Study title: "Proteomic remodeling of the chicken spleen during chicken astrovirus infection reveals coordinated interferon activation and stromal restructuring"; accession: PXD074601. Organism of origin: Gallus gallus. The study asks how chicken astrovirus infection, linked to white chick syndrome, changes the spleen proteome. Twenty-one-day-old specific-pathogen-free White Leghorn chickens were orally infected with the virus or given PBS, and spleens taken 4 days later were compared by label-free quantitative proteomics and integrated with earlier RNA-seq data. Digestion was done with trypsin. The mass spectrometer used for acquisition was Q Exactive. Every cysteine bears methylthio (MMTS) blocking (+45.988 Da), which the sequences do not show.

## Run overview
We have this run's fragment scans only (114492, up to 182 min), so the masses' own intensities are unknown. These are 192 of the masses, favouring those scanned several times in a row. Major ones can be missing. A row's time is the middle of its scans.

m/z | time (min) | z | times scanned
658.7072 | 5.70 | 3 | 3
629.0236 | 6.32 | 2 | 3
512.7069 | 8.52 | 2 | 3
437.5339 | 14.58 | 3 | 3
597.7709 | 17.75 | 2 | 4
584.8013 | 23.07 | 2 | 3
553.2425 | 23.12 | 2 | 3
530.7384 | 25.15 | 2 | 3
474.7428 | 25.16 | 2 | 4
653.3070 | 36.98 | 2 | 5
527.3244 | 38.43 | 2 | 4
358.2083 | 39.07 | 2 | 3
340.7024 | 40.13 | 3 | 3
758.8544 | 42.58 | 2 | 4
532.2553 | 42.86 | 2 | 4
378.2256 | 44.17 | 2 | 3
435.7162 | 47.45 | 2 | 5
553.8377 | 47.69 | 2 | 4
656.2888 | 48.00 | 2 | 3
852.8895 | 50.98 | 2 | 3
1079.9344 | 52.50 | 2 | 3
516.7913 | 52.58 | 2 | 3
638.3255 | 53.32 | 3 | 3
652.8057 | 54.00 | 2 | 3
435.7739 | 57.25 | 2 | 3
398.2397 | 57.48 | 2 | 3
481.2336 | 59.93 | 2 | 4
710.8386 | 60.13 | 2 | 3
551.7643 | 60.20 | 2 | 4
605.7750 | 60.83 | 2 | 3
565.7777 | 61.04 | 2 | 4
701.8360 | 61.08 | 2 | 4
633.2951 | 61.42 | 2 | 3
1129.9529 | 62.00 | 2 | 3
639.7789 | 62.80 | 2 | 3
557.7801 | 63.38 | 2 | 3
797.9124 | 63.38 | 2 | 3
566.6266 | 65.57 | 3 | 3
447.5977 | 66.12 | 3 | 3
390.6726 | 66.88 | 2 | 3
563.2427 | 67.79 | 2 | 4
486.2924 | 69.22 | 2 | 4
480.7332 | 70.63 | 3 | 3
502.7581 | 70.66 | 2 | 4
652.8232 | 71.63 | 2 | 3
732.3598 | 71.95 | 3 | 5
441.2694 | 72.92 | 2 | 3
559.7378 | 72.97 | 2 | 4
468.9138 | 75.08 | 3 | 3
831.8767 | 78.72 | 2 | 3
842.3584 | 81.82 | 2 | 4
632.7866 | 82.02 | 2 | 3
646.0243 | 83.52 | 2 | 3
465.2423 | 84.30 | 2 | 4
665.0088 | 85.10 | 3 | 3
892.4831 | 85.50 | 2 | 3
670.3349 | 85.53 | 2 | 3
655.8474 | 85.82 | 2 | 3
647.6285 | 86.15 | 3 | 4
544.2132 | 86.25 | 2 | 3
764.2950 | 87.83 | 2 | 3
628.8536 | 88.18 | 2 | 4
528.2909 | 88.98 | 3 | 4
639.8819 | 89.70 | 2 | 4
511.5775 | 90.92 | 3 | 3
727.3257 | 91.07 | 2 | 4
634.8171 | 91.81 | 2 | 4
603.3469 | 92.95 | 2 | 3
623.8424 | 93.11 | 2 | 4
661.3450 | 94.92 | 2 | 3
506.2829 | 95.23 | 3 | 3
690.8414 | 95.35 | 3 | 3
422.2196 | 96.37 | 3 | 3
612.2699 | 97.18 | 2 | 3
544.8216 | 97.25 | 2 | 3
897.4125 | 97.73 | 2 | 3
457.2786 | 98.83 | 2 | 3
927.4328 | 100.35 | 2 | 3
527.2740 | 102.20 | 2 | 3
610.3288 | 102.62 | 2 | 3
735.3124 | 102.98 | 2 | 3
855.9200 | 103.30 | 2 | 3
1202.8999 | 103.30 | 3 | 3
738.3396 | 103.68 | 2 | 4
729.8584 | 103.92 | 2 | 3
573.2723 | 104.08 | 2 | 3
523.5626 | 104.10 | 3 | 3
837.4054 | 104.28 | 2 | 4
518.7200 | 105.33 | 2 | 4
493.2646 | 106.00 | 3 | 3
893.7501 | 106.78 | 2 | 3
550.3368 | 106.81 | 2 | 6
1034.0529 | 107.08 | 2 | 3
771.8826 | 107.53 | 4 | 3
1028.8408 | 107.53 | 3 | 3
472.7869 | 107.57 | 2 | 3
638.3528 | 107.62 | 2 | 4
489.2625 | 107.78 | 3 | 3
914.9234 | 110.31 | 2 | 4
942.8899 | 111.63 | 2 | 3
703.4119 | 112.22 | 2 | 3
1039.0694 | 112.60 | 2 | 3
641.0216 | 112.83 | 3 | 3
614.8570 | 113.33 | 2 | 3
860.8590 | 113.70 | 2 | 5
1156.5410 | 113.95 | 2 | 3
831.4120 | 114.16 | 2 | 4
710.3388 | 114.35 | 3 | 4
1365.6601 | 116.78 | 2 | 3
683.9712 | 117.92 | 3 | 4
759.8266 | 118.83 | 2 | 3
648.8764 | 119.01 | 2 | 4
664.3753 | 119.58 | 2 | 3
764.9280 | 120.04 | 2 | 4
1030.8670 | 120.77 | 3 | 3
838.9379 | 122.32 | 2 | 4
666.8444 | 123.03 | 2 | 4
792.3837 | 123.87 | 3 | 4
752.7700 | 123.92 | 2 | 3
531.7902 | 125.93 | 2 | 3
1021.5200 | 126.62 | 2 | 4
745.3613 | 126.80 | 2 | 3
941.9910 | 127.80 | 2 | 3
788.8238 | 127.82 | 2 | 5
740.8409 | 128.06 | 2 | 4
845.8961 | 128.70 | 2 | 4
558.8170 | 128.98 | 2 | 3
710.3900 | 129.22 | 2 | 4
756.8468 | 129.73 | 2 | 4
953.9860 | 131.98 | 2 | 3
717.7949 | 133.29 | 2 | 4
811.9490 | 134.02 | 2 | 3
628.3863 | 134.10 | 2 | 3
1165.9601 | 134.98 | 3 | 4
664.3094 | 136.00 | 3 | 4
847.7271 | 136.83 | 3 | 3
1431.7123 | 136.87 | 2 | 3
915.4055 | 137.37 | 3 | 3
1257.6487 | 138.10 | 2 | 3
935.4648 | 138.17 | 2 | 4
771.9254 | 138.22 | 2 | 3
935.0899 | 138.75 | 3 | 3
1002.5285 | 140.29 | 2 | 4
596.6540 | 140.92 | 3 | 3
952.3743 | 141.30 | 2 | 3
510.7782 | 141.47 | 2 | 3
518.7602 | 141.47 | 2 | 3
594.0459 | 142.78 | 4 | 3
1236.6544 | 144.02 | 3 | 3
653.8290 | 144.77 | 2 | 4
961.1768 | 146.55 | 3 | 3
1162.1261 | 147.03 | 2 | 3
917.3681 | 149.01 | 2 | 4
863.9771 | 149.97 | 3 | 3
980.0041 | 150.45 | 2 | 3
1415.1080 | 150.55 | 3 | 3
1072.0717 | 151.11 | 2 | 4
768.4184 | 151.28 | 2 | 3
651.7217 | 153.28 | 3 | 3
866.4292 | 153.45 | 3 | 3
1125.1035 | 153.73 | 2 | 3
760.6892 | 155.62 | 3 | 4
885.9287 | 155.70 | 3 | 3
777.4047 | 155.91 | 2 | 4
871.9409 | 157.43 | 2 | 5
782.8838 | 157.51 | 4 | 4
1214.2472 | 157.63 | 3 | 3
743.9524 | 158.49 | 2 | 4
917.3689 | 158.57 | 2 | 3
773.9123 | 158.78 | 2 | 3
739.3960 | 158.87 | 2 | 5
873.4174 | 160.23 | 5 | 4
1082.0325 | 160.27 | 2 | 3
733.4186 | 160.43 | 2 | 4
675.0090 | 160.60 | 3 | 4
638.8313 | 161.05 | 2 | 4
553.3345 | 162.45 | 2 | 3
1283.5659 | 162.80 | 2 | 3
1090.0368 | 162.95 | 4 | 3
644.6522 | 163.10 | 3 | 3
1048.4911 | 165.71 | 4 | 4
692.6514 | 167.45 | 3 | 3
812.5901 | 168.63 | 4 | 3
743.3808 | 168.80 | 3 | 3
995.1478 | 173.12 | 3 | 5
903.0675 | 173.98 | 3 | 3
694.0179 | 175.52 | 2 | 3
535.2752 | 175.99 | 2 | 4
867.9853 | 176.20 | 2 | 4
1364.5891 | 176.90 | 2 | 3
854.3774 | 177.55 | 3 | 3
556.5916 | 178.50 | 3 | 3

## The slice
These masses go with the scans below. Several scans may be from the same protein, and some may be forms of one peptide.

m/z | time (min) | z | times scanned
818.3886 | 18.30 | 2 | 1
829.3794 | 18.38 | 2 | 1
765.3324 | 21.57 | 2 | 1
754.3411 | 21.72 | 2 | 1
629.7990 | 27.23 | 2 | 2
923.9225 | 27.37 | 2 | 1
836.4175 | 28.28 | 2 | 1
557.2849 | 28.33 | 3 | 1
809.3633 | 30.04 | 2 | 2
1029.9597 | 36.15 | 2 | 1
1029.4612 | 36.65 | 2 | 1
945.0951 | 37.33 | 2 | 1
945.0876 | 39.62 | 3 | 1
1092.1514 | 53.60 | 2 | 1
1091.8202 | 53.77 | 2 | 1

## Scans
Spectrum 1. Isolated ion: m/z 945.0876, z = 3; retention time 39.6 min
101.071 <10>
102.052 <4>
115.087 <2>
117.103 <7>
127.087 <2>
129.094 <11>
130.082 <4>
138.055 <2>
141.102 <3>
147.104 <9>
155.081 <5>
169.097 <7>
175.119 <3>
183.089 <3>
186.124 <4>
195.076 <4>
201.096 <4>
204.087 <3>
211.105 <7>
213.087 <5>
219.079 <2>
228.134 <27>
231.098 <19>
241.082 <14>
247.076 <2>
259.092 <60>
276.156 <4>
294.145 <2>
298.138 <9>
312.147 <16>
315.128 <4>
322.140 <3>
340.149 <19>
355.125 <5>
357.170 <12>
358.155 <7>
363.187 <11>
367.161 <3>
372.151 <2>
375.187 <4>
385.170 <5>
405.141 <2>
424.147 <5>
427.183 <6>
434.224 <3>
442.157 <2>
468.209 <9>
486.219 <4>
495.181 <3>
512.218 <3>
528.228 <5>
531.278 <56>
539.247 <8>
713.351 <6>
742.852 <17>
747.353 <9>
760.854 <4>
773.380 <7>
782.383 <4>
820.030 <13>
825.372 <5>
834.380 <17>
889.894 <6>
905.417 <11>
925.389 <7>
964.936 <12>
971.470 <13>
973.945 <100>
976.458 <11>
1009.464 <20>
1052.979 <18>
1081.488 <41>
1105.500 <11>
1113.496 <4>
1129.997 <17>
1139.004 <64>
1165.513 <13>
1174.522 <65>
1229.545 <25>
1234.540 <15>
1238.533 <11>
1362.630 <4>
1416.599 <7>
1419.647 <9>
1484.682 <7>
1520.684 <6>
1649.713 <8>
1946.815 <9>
Marked peaks:
276.156 y2+
363.187 y3+
434.224 y4+
531.278 y5+
747.353 y7+
834.380 y8+
905.417 y9+
976.458 y10+
1105.500 y11+
1234.540 y12+
1362.630 y13+
1419.647 y14+
760.854 y15++
825.372 y16++
889.894 y17++
973.945 y19++
1009.464 y20++
1052.979 y21++
1081.488 y22++
1139.004 y23++
1174.522 y24++
259.092 b2+
486.219 b4+
1129.997 y23-H2O++
1165.513 y24-H2O++
1229.545 y25-H2O++
241.082 b2-H2O+
340.149 b3-H2O+
468.209 b4-H2O+
539.247 b5-H2O+
231.098 a2+
141.102 internal AP-CO
169.097 internal AP
186.124 internal GK
228.134 internal VQ
298.138 internal PAE
315.128 internal QAN[+0.9840]
372.151 internal QAN[+0.9840]G
385.170 internal SEPA
427.183 internal PAEE
528.228 internal PAEET
101.071 immonium Q
Hits: {"EEVQAN[+0.9840]GSAPAEETGKEEAASSEPASEK": 0.99}
Protein: Myristoylated alanine-rich C-kinase substrate (MARCKS, P16527)

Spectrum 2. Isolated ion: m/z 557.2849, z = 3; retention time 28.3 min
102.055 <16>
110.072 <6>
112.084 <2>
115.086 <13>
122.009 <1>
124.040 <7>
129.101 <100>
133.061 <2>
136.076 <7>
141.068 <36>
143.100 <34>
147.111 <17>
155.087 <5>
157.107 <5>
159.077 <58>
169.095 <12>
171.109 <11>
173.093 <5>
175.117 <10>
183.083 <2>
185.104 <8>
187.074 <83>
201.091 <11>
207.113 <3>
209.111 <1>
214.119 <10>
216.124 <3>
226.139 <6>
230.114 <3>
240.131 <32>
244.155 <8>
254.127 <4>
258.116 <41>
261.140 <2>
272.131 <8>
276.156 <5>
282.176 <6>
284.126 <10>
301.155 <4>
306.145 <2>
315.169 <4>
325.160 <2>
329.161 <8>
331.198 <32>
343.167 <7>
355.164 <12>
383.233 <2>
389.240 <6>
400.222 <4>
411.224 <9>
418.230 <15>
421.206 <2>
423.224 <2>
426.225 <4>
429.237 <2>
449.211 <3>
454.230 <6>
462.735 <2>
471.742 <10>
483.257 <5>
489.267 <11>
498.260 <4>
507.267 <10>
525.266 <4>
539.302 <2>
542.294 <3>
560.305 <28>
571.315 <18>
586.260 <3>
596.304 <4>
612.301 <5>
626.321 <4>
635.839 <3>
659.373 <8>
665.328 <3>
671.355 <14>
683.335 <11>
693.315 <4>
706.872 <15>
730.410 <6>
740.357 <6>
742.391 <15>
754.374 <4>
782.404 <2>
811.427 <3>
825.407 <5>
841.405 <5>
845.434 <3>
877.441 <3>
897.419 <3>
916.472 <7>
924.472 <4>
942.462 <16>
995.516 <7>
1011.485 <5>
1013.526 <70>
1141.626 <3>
Marked peaks:
147.111 y1+
331.198 y3+
418.230 y4+
489.267 y5+
560.305 y6+
659.373 y7+
730.410 y8+
916.472 y10+
1013.526 y11+
507.267 y11++
1141.626 y12+
571.315 y12++
635.839 y13++
671.355 y14++
706.872 y15++
742.391 y16++
187.074 b2+
329.161 b7++
754.374 b8+
129.101 y1-H2O+
400.222 y4-H2O+
542.294 y6-H2O+
995.516 y11-H2O+
498.260 y11-H2O++
159.077 a2+
230.114 a3+
214.119 internal AAA
284.126 internal PGE
355.164 internal PGEA
454.230 internal PGEAV
525.266 internal PGEAVA
102.055 immonium E
Hits: {"GEAAAEKPGEAVAASPSK": 0.99}
Protein: Myristoylated alanine-rich C-kinase substrate (MARCKS, P16527)

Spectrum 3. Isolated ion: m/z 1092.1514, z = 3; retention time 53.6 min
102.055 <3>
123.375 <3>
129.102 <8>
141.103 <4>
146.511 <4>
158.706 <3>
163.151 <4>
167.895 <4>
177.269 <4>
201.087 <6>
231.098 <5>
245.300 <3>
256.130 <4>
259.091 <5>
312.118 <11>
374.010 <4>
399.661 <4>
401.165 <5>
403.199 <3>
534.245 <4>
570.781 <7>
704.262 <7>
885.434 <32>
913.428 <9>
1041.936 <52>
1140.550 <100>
Marked peaks:
885.434 y9+
1140.550 y12+
570.781 y12++
259.091 b2+
401.165 b4+
704.262 b7+
129.102 y1-H2O+
312.118 b3-H2O+
102.055 a1+
231.098 a2+
201.087 internal EA
256.130 internal PAS
Hits: {"EEAASSEPASEKEAAEAESTEPASPAEGEASPK via the M+1 peak": 0.60, "none of these": 0.40}
Protein: Myristoylated alanine-rich C-kinase substrate (MARCKS, P16527), if the peptide is right

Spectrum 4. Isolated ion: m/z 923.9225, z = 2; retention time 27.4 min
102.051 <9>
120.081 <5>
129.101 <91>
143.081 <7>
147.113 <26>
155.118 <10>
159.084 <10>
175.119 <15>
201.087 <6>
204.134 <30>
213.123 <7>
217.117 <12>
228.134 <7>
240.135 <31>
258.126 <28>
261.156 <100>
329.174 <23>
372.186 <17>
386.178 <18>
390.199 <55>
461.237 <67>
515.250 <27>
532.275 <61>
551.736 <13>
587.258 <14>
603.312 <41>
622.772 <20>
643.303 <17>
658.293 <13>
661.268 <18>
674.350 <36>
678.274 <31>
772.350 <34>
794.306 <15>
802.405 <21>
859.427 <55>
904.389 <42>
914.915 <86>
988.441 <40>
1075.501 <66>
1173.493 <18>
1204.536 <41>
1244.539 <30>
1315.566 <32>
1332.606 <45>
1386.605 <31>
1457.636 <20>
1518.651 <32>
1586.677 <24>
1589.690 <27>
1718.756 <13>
Marked peaks:
147.113 y1+
204.134 y2+
261.156 y3+
390.199 y4+
461.237 y5+
532.275 y6+
603.312 y7+
674.350 y8+
802.405 y10+
859.427 y11+
1075.501 y13+
1204.536 y14+
1332.606 y16+
1518.651 y18+
1589.690 y19+
1718.756 y20+
515.250 b5+
643.303 b7+
772.350 b8+
988.441 b10+
551.736 b12++
1173.493 b13+
587.258 b13++
1244.539 b14+
622.772 b14++
1315.566 b15+
658.293 b15++
1386.605 b16+
1457.636 b17+
1586.677 b18+
129.101 y1-H2O+
372.186 y4-H2O+
240.135 b2-H2O+
914.915 p-H2O++
143.081 internal AA
201.087 internal EA
Hits: {"KEAGEGAESEGGAAAAAEGGK": 0.99}
Protein: Myristoylated alanine-rich C-kinase substrate (MARCKS, P16527)

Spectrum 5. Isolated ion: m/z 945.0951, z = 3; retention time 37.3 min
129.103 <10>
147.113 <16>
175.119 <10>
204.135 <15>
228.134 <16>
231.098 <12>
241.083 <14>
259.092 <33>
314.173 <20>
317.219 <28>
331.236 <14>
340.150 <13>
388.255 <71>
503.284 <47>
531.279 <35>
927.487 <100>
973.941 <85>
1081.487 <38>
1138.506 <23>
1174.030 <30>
Marked peaks:
147.113 y1+
531.279 y5+
973.941 y19++
1081.487 y22++
1138.506 y23++
1174.030 y24++
259.092 b2+
129.103 y1-H2O+
241.083 b2-H2O+
340.150 b3-H2O+
231.098 a2+
228.134 internal VQ
Hits: {"EEVQANGSAPAEETGKEEAASSEPASEK via the M+1 peak": 0.90}
Protein: Myristoylated alanine-rich C-kinase substrate (MARCKS, P16527)

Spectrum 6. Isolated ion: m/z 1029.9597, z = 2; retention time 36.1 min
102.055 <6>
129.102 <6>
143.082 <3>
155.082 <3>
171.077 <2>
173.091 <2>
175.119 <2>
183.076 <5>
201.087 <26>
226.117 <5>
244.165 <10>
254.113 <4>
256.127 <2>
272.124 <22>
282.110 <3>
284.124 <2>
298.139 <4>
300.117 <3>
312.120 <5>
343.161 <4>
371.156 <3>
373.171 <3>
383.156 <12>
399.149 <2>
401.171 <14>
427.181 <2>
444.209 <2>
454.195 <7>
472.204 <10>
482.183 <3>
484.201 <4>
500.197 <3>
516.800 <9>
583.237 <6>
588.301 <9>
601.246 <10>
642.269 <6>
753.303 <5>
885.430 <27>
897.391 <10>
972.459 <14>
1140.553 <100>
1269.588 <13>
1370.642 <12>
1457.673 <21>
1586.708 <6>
Marked peaks:
244.165 y2+
588.301 y6+
885.430 y9+
972.459 y10+
1140.553 y12+
1269.588 y13+
1370.642 y14+
1457.673 y15+
1586.708 y16+
201.087 b2+
272.124 b3+
401.171 b4+
472.204 b5+
601.246 b6+
129.102 y1-H2O+
183.076 b2-H2O+
254.113 b3-H2O+
383.156 b4-H2O+
454.195 b5-H2O+
583.237 b6-H2O+
102.055 a1+
173.091 a2+
373.171 a4+
444.209 a5+
143.082 internal AA
256.127 internal PAS
298.139 internal EPA
343.161 internal AAEA
484.201 internal PAEGE
Hits: {"EAAEAESTEPASPAEGEASPK via the M+1 peak": 0.99}
Protein: Myristoylated alanine-rich C-kinase substrate (MARCKS, P16527)

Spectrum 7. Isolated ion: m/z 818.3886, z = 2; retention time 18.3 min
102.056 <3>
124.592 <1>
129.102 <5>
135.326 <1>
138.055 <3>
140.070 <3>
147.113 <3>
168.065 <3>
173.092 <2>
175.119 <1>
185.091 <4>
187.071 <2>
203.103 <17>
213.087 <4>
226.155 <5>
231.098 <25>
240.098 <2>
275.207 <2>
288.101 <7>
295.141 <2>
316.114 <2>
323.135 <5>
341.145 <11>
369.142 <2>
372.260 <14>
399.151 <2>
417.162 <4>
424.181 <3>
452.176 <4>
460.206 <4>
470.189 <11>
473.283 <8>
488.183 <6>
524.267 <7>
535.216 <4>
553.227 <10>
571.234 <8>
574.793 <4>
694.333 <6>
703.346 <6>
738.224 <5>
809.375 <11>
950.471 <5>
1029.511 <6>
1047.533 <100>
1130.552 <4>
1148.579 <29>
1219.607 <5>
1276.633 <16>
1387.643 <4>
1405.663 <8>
Marked peaks:
147.113 y1+
275.207 y2+
372.260 y3+
950.471 y9+
1047.533 y10+
524.267 y10++
1148.579 y11+
574.793 y11++
1219.607 y12+
1276.633 y13+
1405.663 y14+
703.346 y14++
231.098 b2+
417.162 b4+
129.102 y1-H2O+
1029.511 y10-H2O+
1130.552 y11-H2O+
694.333 y14-H2O++
213.087 b2-H2O+
399.151 b4-H2O+
470.189 b5-H2O+
571.234 b6-H2O+
203.103 a2+
809.375 p-H2O++
173.092 internal AT
185.091 internal PS
187.071 internal EG
226.155 internal PK
316.114 internal EEG
102.056 immonium E
Hits: {"TEEGATPSSSSETPKK": 0.99}
Protein: Myristoylated alanine-rich C-kinase substrate (MARCKS, P16527)

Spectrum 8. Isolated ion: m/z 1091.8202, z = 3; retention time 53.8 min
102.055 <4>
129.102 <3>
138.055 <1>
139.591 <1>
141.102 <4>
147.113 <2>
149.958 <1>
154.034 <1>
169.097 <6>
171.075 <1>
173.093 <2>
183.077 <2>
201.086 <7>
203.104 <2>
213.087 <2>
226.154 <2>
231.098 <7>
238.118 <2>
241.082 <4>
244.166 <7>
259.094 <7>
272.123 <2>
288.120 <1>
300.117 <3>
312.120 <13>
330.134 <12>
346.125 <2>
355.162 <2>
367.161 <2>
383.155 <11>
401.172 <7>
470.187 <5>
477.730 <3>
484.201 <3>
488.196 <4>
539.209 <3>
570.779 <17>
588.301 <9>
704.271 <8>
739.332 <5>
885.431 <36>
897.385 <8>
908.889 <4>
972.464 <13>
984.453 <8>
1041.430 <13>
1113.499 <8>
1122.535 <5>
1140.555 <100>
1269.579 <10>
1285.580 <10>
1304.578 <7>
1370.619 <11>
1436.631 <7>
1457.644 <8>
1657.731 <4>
Marked peaks:
147.113 y1+
244.166 y2+
588.301 y6+
885.431 y9+
972.464 y10+
1140.555 y12+
570.779 y12++
1269.579 y13+
1370.619 y14+
1657.731 y17+
1285.580 y26++
259.094 b2+
330.134 b3+
401.172 b4+
488.196 b5+
704.271 b7+
908.889 b18++
1436.631 b29++
129.102 y1-H2O+
226.154 y2-H2O+
477.730 y10-H2O++
1122.535 y12-H2O+
241.082 b2-H2O+
312.120 b3-H2O+
383.155 b4-H2O+
470.187 b5-H2O+
102.055 a1+
231.098 a2+
141.102 internal PA-CO
169.097 internal PA
173.093 internal EA-CO
183.077 internal EA-H2O
201.086 internal EA
272.123 internal EAA
288.120 internal ASE
355.162 internal PAEG
484.201 internal PAEGE
Hits: {"EEAASSEPASEKEAAEAESTEPASPAEGEASPK": 0.99}
Protein: Myristoylated alanine-rich C-kinase substrate (MARCKS, P16527)

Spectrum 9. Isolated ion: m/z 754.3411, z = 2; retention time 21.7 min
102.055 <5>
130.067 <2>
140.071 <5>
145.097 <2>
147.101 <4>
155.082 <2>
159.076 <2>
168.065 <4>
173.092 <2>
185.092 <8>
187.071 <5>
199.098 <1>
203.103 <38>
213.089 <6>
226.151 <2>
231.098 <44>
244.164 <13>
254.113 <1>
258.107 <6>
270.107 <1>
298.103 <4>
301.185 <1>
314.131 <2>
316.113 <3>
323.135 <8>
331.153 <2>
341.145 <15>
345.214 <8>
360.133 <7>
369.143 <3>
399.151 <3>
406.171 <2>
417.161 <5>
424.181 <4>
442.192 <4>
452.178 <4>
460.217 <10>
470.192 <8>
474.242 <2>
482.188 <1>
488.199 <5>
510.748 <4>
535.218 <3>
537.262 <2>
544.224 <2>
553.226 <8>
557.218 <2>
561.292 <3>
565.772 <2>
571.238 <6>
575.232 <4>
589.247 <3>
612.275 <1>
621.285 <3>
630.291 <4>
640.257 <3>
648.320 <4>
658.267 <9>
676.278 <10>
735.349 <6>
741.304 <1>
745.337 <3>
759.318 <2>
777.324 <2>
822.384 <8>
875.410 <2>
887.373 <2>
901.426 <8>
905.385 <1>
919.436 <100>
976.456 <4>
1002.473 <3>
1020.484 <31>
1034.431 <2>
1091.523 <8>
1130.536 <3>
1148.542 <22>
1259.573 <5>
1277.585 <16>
Against scan 7, the neutral mass is about 128.10 Da lighter. Recurring here: scan 7's b2+ and b4+. Moved by the same mass, divided by the ion's charge: scan 7's y3+ to 244.164 (y2+ here), y9+ to 822.384 (y8+ here), y10+ to 919.436 (y9+ here), y11+ to 1020.484 (y10+ here), y11++ to 510.748 (y10++ here).
Marked peaks:
244.164 y2+
345.214 y3+
561.292 y5+
648.320 y6+
735.349 y7+
822.384 y8+
919.436 y9+
1020.484 y10+
510.748 y10++
1091.523 y11+
1148.542 y12+
1277.585 y13+
231.098 b2+
417.161 b4+
488.199 b5+
589.247 b6+
1034.431 b11+
901.426 y9-H2O+
1002.473 y10-H2O+
537.262 y11-H2O++
1130.536 y12-H2O+
565.772 y12-H2O++
1259.573 y13-H2O+
630.291 y13-H2O++
213.089 b2-H2O+
399.151 b4-H2O+
470.192 b5-H2O+
571.238 b6-H2O+
203.103 a2+
745.337 p-H2O++
145.097 internal AT-CO
155.082 internal AT-H2O
159.076 internal EG-CO
173.092 internal AT
185.092 internal PS
187.071 internal EG
258.107 internal EGA
298.103 internal EEG-H2O
316.113 internal EEG
575.232 internal PSSSSE
102.055 immonium E
Hits: {"TEEGATPSSSSETPK": 0.99}
Protein: Myristoylated alanine-rich C-kinase substrate (MARCKS, P16527)

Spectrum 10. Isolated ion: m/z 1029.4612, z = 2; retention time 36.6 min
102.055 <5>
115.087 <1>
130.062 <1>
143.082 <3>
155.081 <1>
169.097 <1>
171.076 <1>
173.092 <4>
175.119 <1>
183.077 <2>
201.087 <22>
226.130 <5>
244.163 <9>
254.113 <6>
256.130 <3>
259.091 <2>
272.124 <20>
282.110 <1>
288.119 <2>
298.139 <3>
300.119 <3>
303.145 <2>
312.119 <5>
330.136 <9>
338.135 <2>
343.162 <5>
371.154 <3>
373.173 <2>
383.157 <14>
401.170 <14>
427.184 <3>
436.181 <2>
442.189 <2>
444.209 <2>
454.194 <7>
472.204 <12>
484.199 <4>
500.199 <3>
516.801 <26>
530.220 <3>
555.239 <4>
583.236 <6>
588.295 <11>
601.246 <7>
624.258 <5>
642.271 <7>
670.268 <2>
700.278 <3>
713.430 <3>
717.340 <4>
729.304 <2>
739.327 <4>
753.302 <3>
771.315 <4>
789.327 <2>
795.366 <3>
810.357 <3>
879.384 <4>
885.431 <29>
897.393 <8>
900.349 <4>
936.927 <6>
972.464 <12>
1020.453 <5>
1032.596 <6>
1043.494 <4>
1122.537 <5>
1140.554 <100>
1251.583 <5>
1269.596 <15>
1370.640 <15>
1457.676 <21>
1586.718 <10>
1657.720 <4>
Compared with scan 8, the neutral mass is about 1215.53 Da lighter. Recurring here: that scan's y2+, y6+, y9+, y10+, y12+, y13+ and y14+.
Marked peaks:
244.163 y2+
588.295 y6+
717.340 y7+
885.431 y9+
972.464 y10+
1043.494 y11+
1140.554 y12+
1269.596 y13+
1370.640 y14+
1457.676 y15+
1586.718 y16+
201.087 b2+
272.124 b3+
401.170 b4+
472.204 b5+
601.246 b6+
789.327 b8+
1122.537 y12-H2O+
1251.583 y13-H2O+
183.077 b2-H2O+
254.113 b3-H2O+
383.157 b4-H2O+
454.194 b5-H2O+
583.236 b6-H2O+
670.268 b7-H2O+
771.315 b8-H2O+
102.055 a1+
173.092 a2+
373.173 a4+
444.209 a5+
1020.453 p-H2O++
115.087 internal AA-CO
143.082 internal AA
169.097 internal PA
256.130 internal PAS
288.119 internal AES
298.139 internal EPA
343.162 internal AAEA
555.239 internal PAEGEA
Hits: {"EAAEAESTEPASPAEGEASPK": 0.99}
Protein: Myristoylated alanine-rich C-kinase substrate (MARCKS, P16527)

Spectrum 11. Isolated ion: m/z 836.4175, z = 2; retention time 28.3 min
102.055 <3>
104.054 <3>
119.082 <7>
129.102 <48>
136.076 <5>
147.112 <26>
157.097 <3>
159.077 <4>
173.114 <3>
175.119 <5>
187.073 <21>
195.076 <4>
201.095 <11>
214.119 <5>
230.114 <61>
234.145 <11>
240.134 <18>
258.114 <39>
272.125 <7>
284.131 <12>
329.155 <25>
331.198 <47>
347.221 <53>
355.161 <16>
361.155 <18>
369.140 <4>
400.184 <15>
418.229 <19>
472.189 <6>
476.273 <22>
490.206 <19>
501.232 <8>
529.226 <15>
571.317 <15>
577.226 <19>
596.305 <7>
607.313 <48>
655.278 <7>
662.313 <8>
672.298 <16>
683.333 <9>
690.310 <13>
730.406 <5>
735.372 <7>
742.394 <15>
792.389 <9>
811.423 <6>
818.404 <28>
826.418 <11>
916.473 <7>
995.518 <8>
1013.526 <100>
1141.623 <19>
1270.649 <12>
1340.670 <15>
Marked peaks:
147.112 y1+
234.145 y2+
331.198 y3+
418.229 y4+
730.406 y8+
916.473 y10+
1013.526 y11+
1141.623 y12+
571.317 y12++
1270.649 y13+
742.394 y16++
187.073 b2+
258.114 b3+
400.184 b5+
529.226 b6+
129.102 y1-H2O+
995.518 y11-H2O+
159.077 a2+
230.114 a3+
501.232 a6+
826.418 p-H2O++
214.119 internal AAA
272.125 internal EAA
355.161 internal PGEA
102.055 immonium E
Hits: {"GEAAAEKPGEAVAASPSK via the M+2 peak": 0.90}
Protein: Myristoylated alanine-rich C-kinase substrate (MARCKS, P16527)

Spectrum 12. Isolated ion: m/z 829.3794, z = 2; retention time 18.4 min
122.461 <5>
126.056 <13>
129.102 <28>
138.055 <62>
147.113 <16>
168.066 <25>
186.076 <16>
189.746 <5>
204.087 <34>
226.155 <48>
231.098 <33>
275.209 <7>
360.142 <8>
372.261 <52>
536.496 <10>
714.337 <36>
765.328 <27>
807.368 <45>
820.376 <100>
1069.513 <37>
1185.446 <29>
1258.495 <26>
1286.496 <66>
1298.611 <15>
Marked peaks:
147.113 y1+
275.209 y2+
372.261 y3+
1069.513 y10+
1298.611 y13+
714.337 y14++
231.098 b2+
360.142 b3+
1185.446 b12+
1286.496 b13+
129.102 y1-H2O+
820.376 p-H2O++
226.155 internal PK
Hits: {"TEEGATPSSSSETPKK with a sodium ion in place of a proton (+21.982 Da) (unlocalised)": 0.40, "none of these": 0.60}
Protein: Myristoylated alanine-rich C-kinase substrate (MARCKS, P16527), if the peptide is right

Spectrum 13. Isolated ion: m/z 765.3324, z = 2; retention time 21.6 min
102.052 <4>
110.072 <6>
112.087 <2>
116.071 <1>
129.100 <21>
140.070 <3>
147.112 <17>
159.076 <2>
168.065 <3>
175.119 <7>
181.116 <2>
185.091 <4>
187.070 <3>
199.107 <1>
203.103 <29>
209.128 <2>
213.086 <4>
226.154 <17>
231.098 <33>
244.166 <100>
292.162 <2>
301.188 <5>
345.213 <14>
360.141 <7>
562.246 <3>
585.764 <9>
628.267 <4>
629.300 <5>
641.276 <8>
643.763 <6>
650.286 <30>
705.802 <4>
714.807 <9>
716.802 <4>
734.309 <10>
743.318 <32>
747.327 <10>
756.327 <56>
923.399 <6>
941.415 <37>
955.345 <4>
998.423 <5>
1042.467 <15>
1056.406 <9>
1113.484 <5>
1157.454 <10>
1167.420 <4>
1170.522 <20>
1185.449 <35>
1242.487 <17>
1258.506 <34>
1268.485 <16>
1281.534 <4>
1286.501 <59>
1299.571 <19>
Relative to scan 9, the neutral mass is about 21.98 Da heavier. Shared peaks include scan 9's b2+, y2+ and y3+. Moved by the same mass: scan 9's y9+ to 941.415, y10+ to 1042.467, y12+ to 1170.522, y13+ to 1299.571.
Marked peaks:
147.112 y1+
244.166 y2+
345.213 y3+
941.415 y9+
1042.467 y10+
1170.522 y12+
585.764 y12++
1299.571 y13+
650.286 y13++
714.807 y14++
231.098 b2+
360.141 b3+
1185.449 b12+
1286.501 b13+
226.154 y2-H2O+
923.399 y9-H2O+
641.276 y13-H2O++
705.802 y14-H2O++
213.086 b2-H2O+
1268.485 b13-H2O+
203.103 a2+
1157.454 a12+
1258.506 a13+
756.327 p-H2O++
159.076 internal EG-CO
185.091 internal PS
187.070 internal EG
199.107 internal TP
Hits: {"TEEGATPSSSSETPK + a sodium ion in place of a proton (+21.982 Da) (site open)": 0.90}
Protein: Myristoylated alanine-rich C-kinase substrate (MARCKS, P16527)

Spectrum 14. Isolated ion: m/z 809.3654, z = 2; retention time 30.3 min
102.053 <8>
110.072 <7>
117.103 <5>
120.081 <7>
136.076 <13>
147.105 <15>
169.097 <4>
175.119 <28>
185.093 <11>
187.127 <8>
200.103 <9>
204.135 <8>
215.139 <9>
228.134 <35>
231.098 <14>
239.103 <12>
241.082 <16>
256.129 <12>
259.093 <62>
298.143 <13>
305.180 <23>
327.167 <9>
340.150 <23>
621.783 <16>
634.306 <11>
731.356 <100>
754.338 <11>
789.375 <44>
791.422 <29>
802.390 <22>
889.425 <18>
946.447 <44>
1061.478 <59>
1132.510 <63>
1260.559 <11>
Marked peaks:
204.135 y2+
305.180 y3+
634.306 y6+
731.356 y7+
802.390 y8+
889.425 y9+
946.447 y10+
1061.478 y11+
1132.510 y12+
1260.559 y13+
259.093 b2+
621.783 y13-H2O++
241.082 b2-H2O+
340.150 b3-H2O+
102.053 a1+
231.098 a2+
169.097 internal AP
200.103 internal QA
228.134 internal VQ
256.129 internal SAP
327.167 internal SAPA
Hits: {"EEVQAN[+0.9840]GSAPAEETGK": 0.99}
Protein: Myristoylated alanine-rich C-kinase substrate (MARCKS, P16527)

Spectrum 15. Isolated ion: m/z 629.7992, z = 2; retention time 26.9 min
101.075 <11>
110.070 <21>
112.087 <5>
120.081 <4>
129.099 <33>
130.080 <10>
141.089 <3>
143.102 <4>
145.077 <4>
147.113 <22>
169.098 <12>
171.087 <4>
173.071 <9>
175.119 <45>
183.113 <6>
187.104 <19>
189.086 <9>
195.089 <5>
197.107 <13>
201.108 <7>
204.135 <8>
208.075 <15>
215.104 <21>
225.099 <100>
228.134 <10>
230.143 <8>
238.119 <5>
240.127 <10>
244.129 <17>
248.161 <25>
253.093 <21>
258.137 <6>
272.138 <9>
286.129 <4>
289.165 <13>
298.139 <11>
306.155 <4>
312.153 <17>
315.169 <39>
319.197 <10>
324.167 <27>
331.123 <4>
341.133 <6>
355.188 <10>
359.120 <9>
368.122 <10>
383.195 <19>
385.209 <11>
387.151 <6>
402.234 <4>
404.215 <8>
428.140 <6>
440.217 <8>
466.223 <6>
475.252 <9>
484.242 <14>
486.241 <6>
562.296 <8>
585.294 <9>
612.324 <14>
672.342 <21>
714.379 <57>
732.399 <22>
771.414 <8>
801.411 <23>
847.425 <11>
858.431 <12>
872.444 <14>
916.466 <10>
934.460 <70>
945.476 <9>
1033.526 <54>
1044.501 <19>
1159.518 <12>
Marked peaks:
147.113 y1+
204.135 y2+
404.215 y4+
475.252 y5+
714.379 y8+
801.411 y9+
872.444 y10+
1044.501 y12+
1159.518 y13+
215.104 b2+
387.151 b4+
244.129 a3+
Hits: {"VN[+0.9840]GDASPAAAEAGK": 0.99}
Protein: Myristoylated alanine-rich C-kinase substrate (MARCKS, P16527)

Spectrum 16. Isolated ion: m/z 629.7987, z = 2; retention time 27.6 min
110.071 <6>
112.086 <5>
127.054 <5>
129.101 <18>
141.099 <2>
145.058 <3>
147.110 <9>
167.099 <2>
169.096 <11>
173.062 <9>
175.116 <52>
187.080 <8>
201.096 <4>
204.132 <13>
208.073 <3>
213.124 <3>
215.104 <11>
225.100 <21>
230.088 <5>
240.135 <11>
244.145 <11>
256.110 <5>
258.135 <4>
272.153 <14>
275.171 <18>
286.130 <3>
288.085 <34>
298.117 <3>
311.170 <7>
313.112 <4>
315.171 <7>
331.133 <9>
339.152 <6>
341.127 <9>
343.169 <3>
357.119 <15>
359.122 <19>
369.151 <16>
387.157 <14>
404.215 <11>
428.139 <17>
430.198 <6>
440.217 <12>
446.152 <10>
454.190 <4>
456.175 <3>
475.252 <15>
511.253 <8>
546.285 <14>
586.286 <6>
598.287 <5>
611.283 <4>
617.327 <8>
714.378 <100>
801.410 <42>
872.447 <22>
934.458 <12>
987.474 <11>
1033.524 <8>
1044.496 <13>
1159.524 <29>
Same precursor as scan 15. Shared peaks include scan 15's y2+, y4+, y5+, y8+, y9+, y10+, y12+ and y13+.
Marked peaks:
204.132 y2+
275.171 y3+
404.215 y4+
475.252 y5+
546.285 y6+
617.327 y7+
714.378 y8+
801.410 y9+
872.447 y10+
987.474 y11+
1044.496 y12+
1159.524 y13+
215.104 b2+
129.101 y1-H2O+
169.096 internal PA
240.135 internal PAA
288.085 internal N[+0.9840]GD
311.170 internal PAAA
359.122 internal N[+0.9840]GDA
440.217 internal PAAAE
511.253 internal PAAAEA
Hits: {"VN[+0.9840]GDASPAAAEAGK": 0.99}
Protein: Myristoylated alanine-rich C-kinase substrate (MARCKS, P16527)

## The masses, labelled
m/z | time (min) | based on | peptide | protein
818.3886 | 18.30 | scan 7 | TEEGATPSSSSETPKK | MARCKS
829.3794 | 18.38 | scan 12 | TEEGATPSSSSETPKK with a sodium ion in place of a proton (+21.982 Da); the site is not settled (only a guess) | MARCKS, if the peptide is right
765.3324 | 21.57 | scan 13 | TEEGATPSSSSETPK, carrying a sodium ion in place of a proton (+21.982 Da) at an undetermined site | MARCKS
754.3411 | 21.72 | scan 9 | TEEGATPSSSSETPK | MARCKS
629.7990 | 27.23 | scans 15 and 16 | VN[+0.9840]GDASPAAAEAGK | MARCKS
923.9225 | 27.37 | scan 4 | KEAGEGAESEGGAAAAAEGGK | MARCKS
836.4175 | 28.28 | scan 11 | GEAAAEKPGEAVAASPSK via the M+2 peak | MARCKS
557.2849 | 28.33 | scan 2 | GEAAAEKPGEAVAASPSK | MARCKS
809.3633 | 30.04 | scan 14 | EEVQAN[+0.9840]GSAPAEETGK | MARCKS
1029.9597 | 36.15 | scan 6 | EAAEAESTEPASPAEGEASPK via the M+1 peak | MARCKS
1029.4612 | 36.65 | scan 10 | EAAEAESTEPASPAEGEASPK | MARCKS
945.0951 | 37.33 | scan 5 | EEVQANGSAPAEETGKEEAASSEPASEK via the M+1 peak | MARCKS
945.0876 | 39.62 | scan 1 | EEVQAN[+0.9840]GSAPAEETGKEEAASSEPASEK | MARCKS
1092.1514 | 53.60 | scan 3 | EEAASSEPASEKEAAEAESTEPASPAEGEASPK via the M+1 peak (uncertain) | MARCKS, if the peptide is right
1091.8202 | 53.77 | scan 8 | EEAASSEPASEKEAAEAESTEPASPAEGEASPK | MARCKS

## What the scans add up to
- Scans 1, 2, 4, 5, 6, 7, 8, 9, 10, 11, 13, 14, 15 and 16: 9 peptides of Myristoylated alanine-rich C-kinase substrate (MARCKS, P16527). These scans cover residues 12-29, 40-118 and 141-161 of its 281 residues. Scans 3 and 12 may belong here too.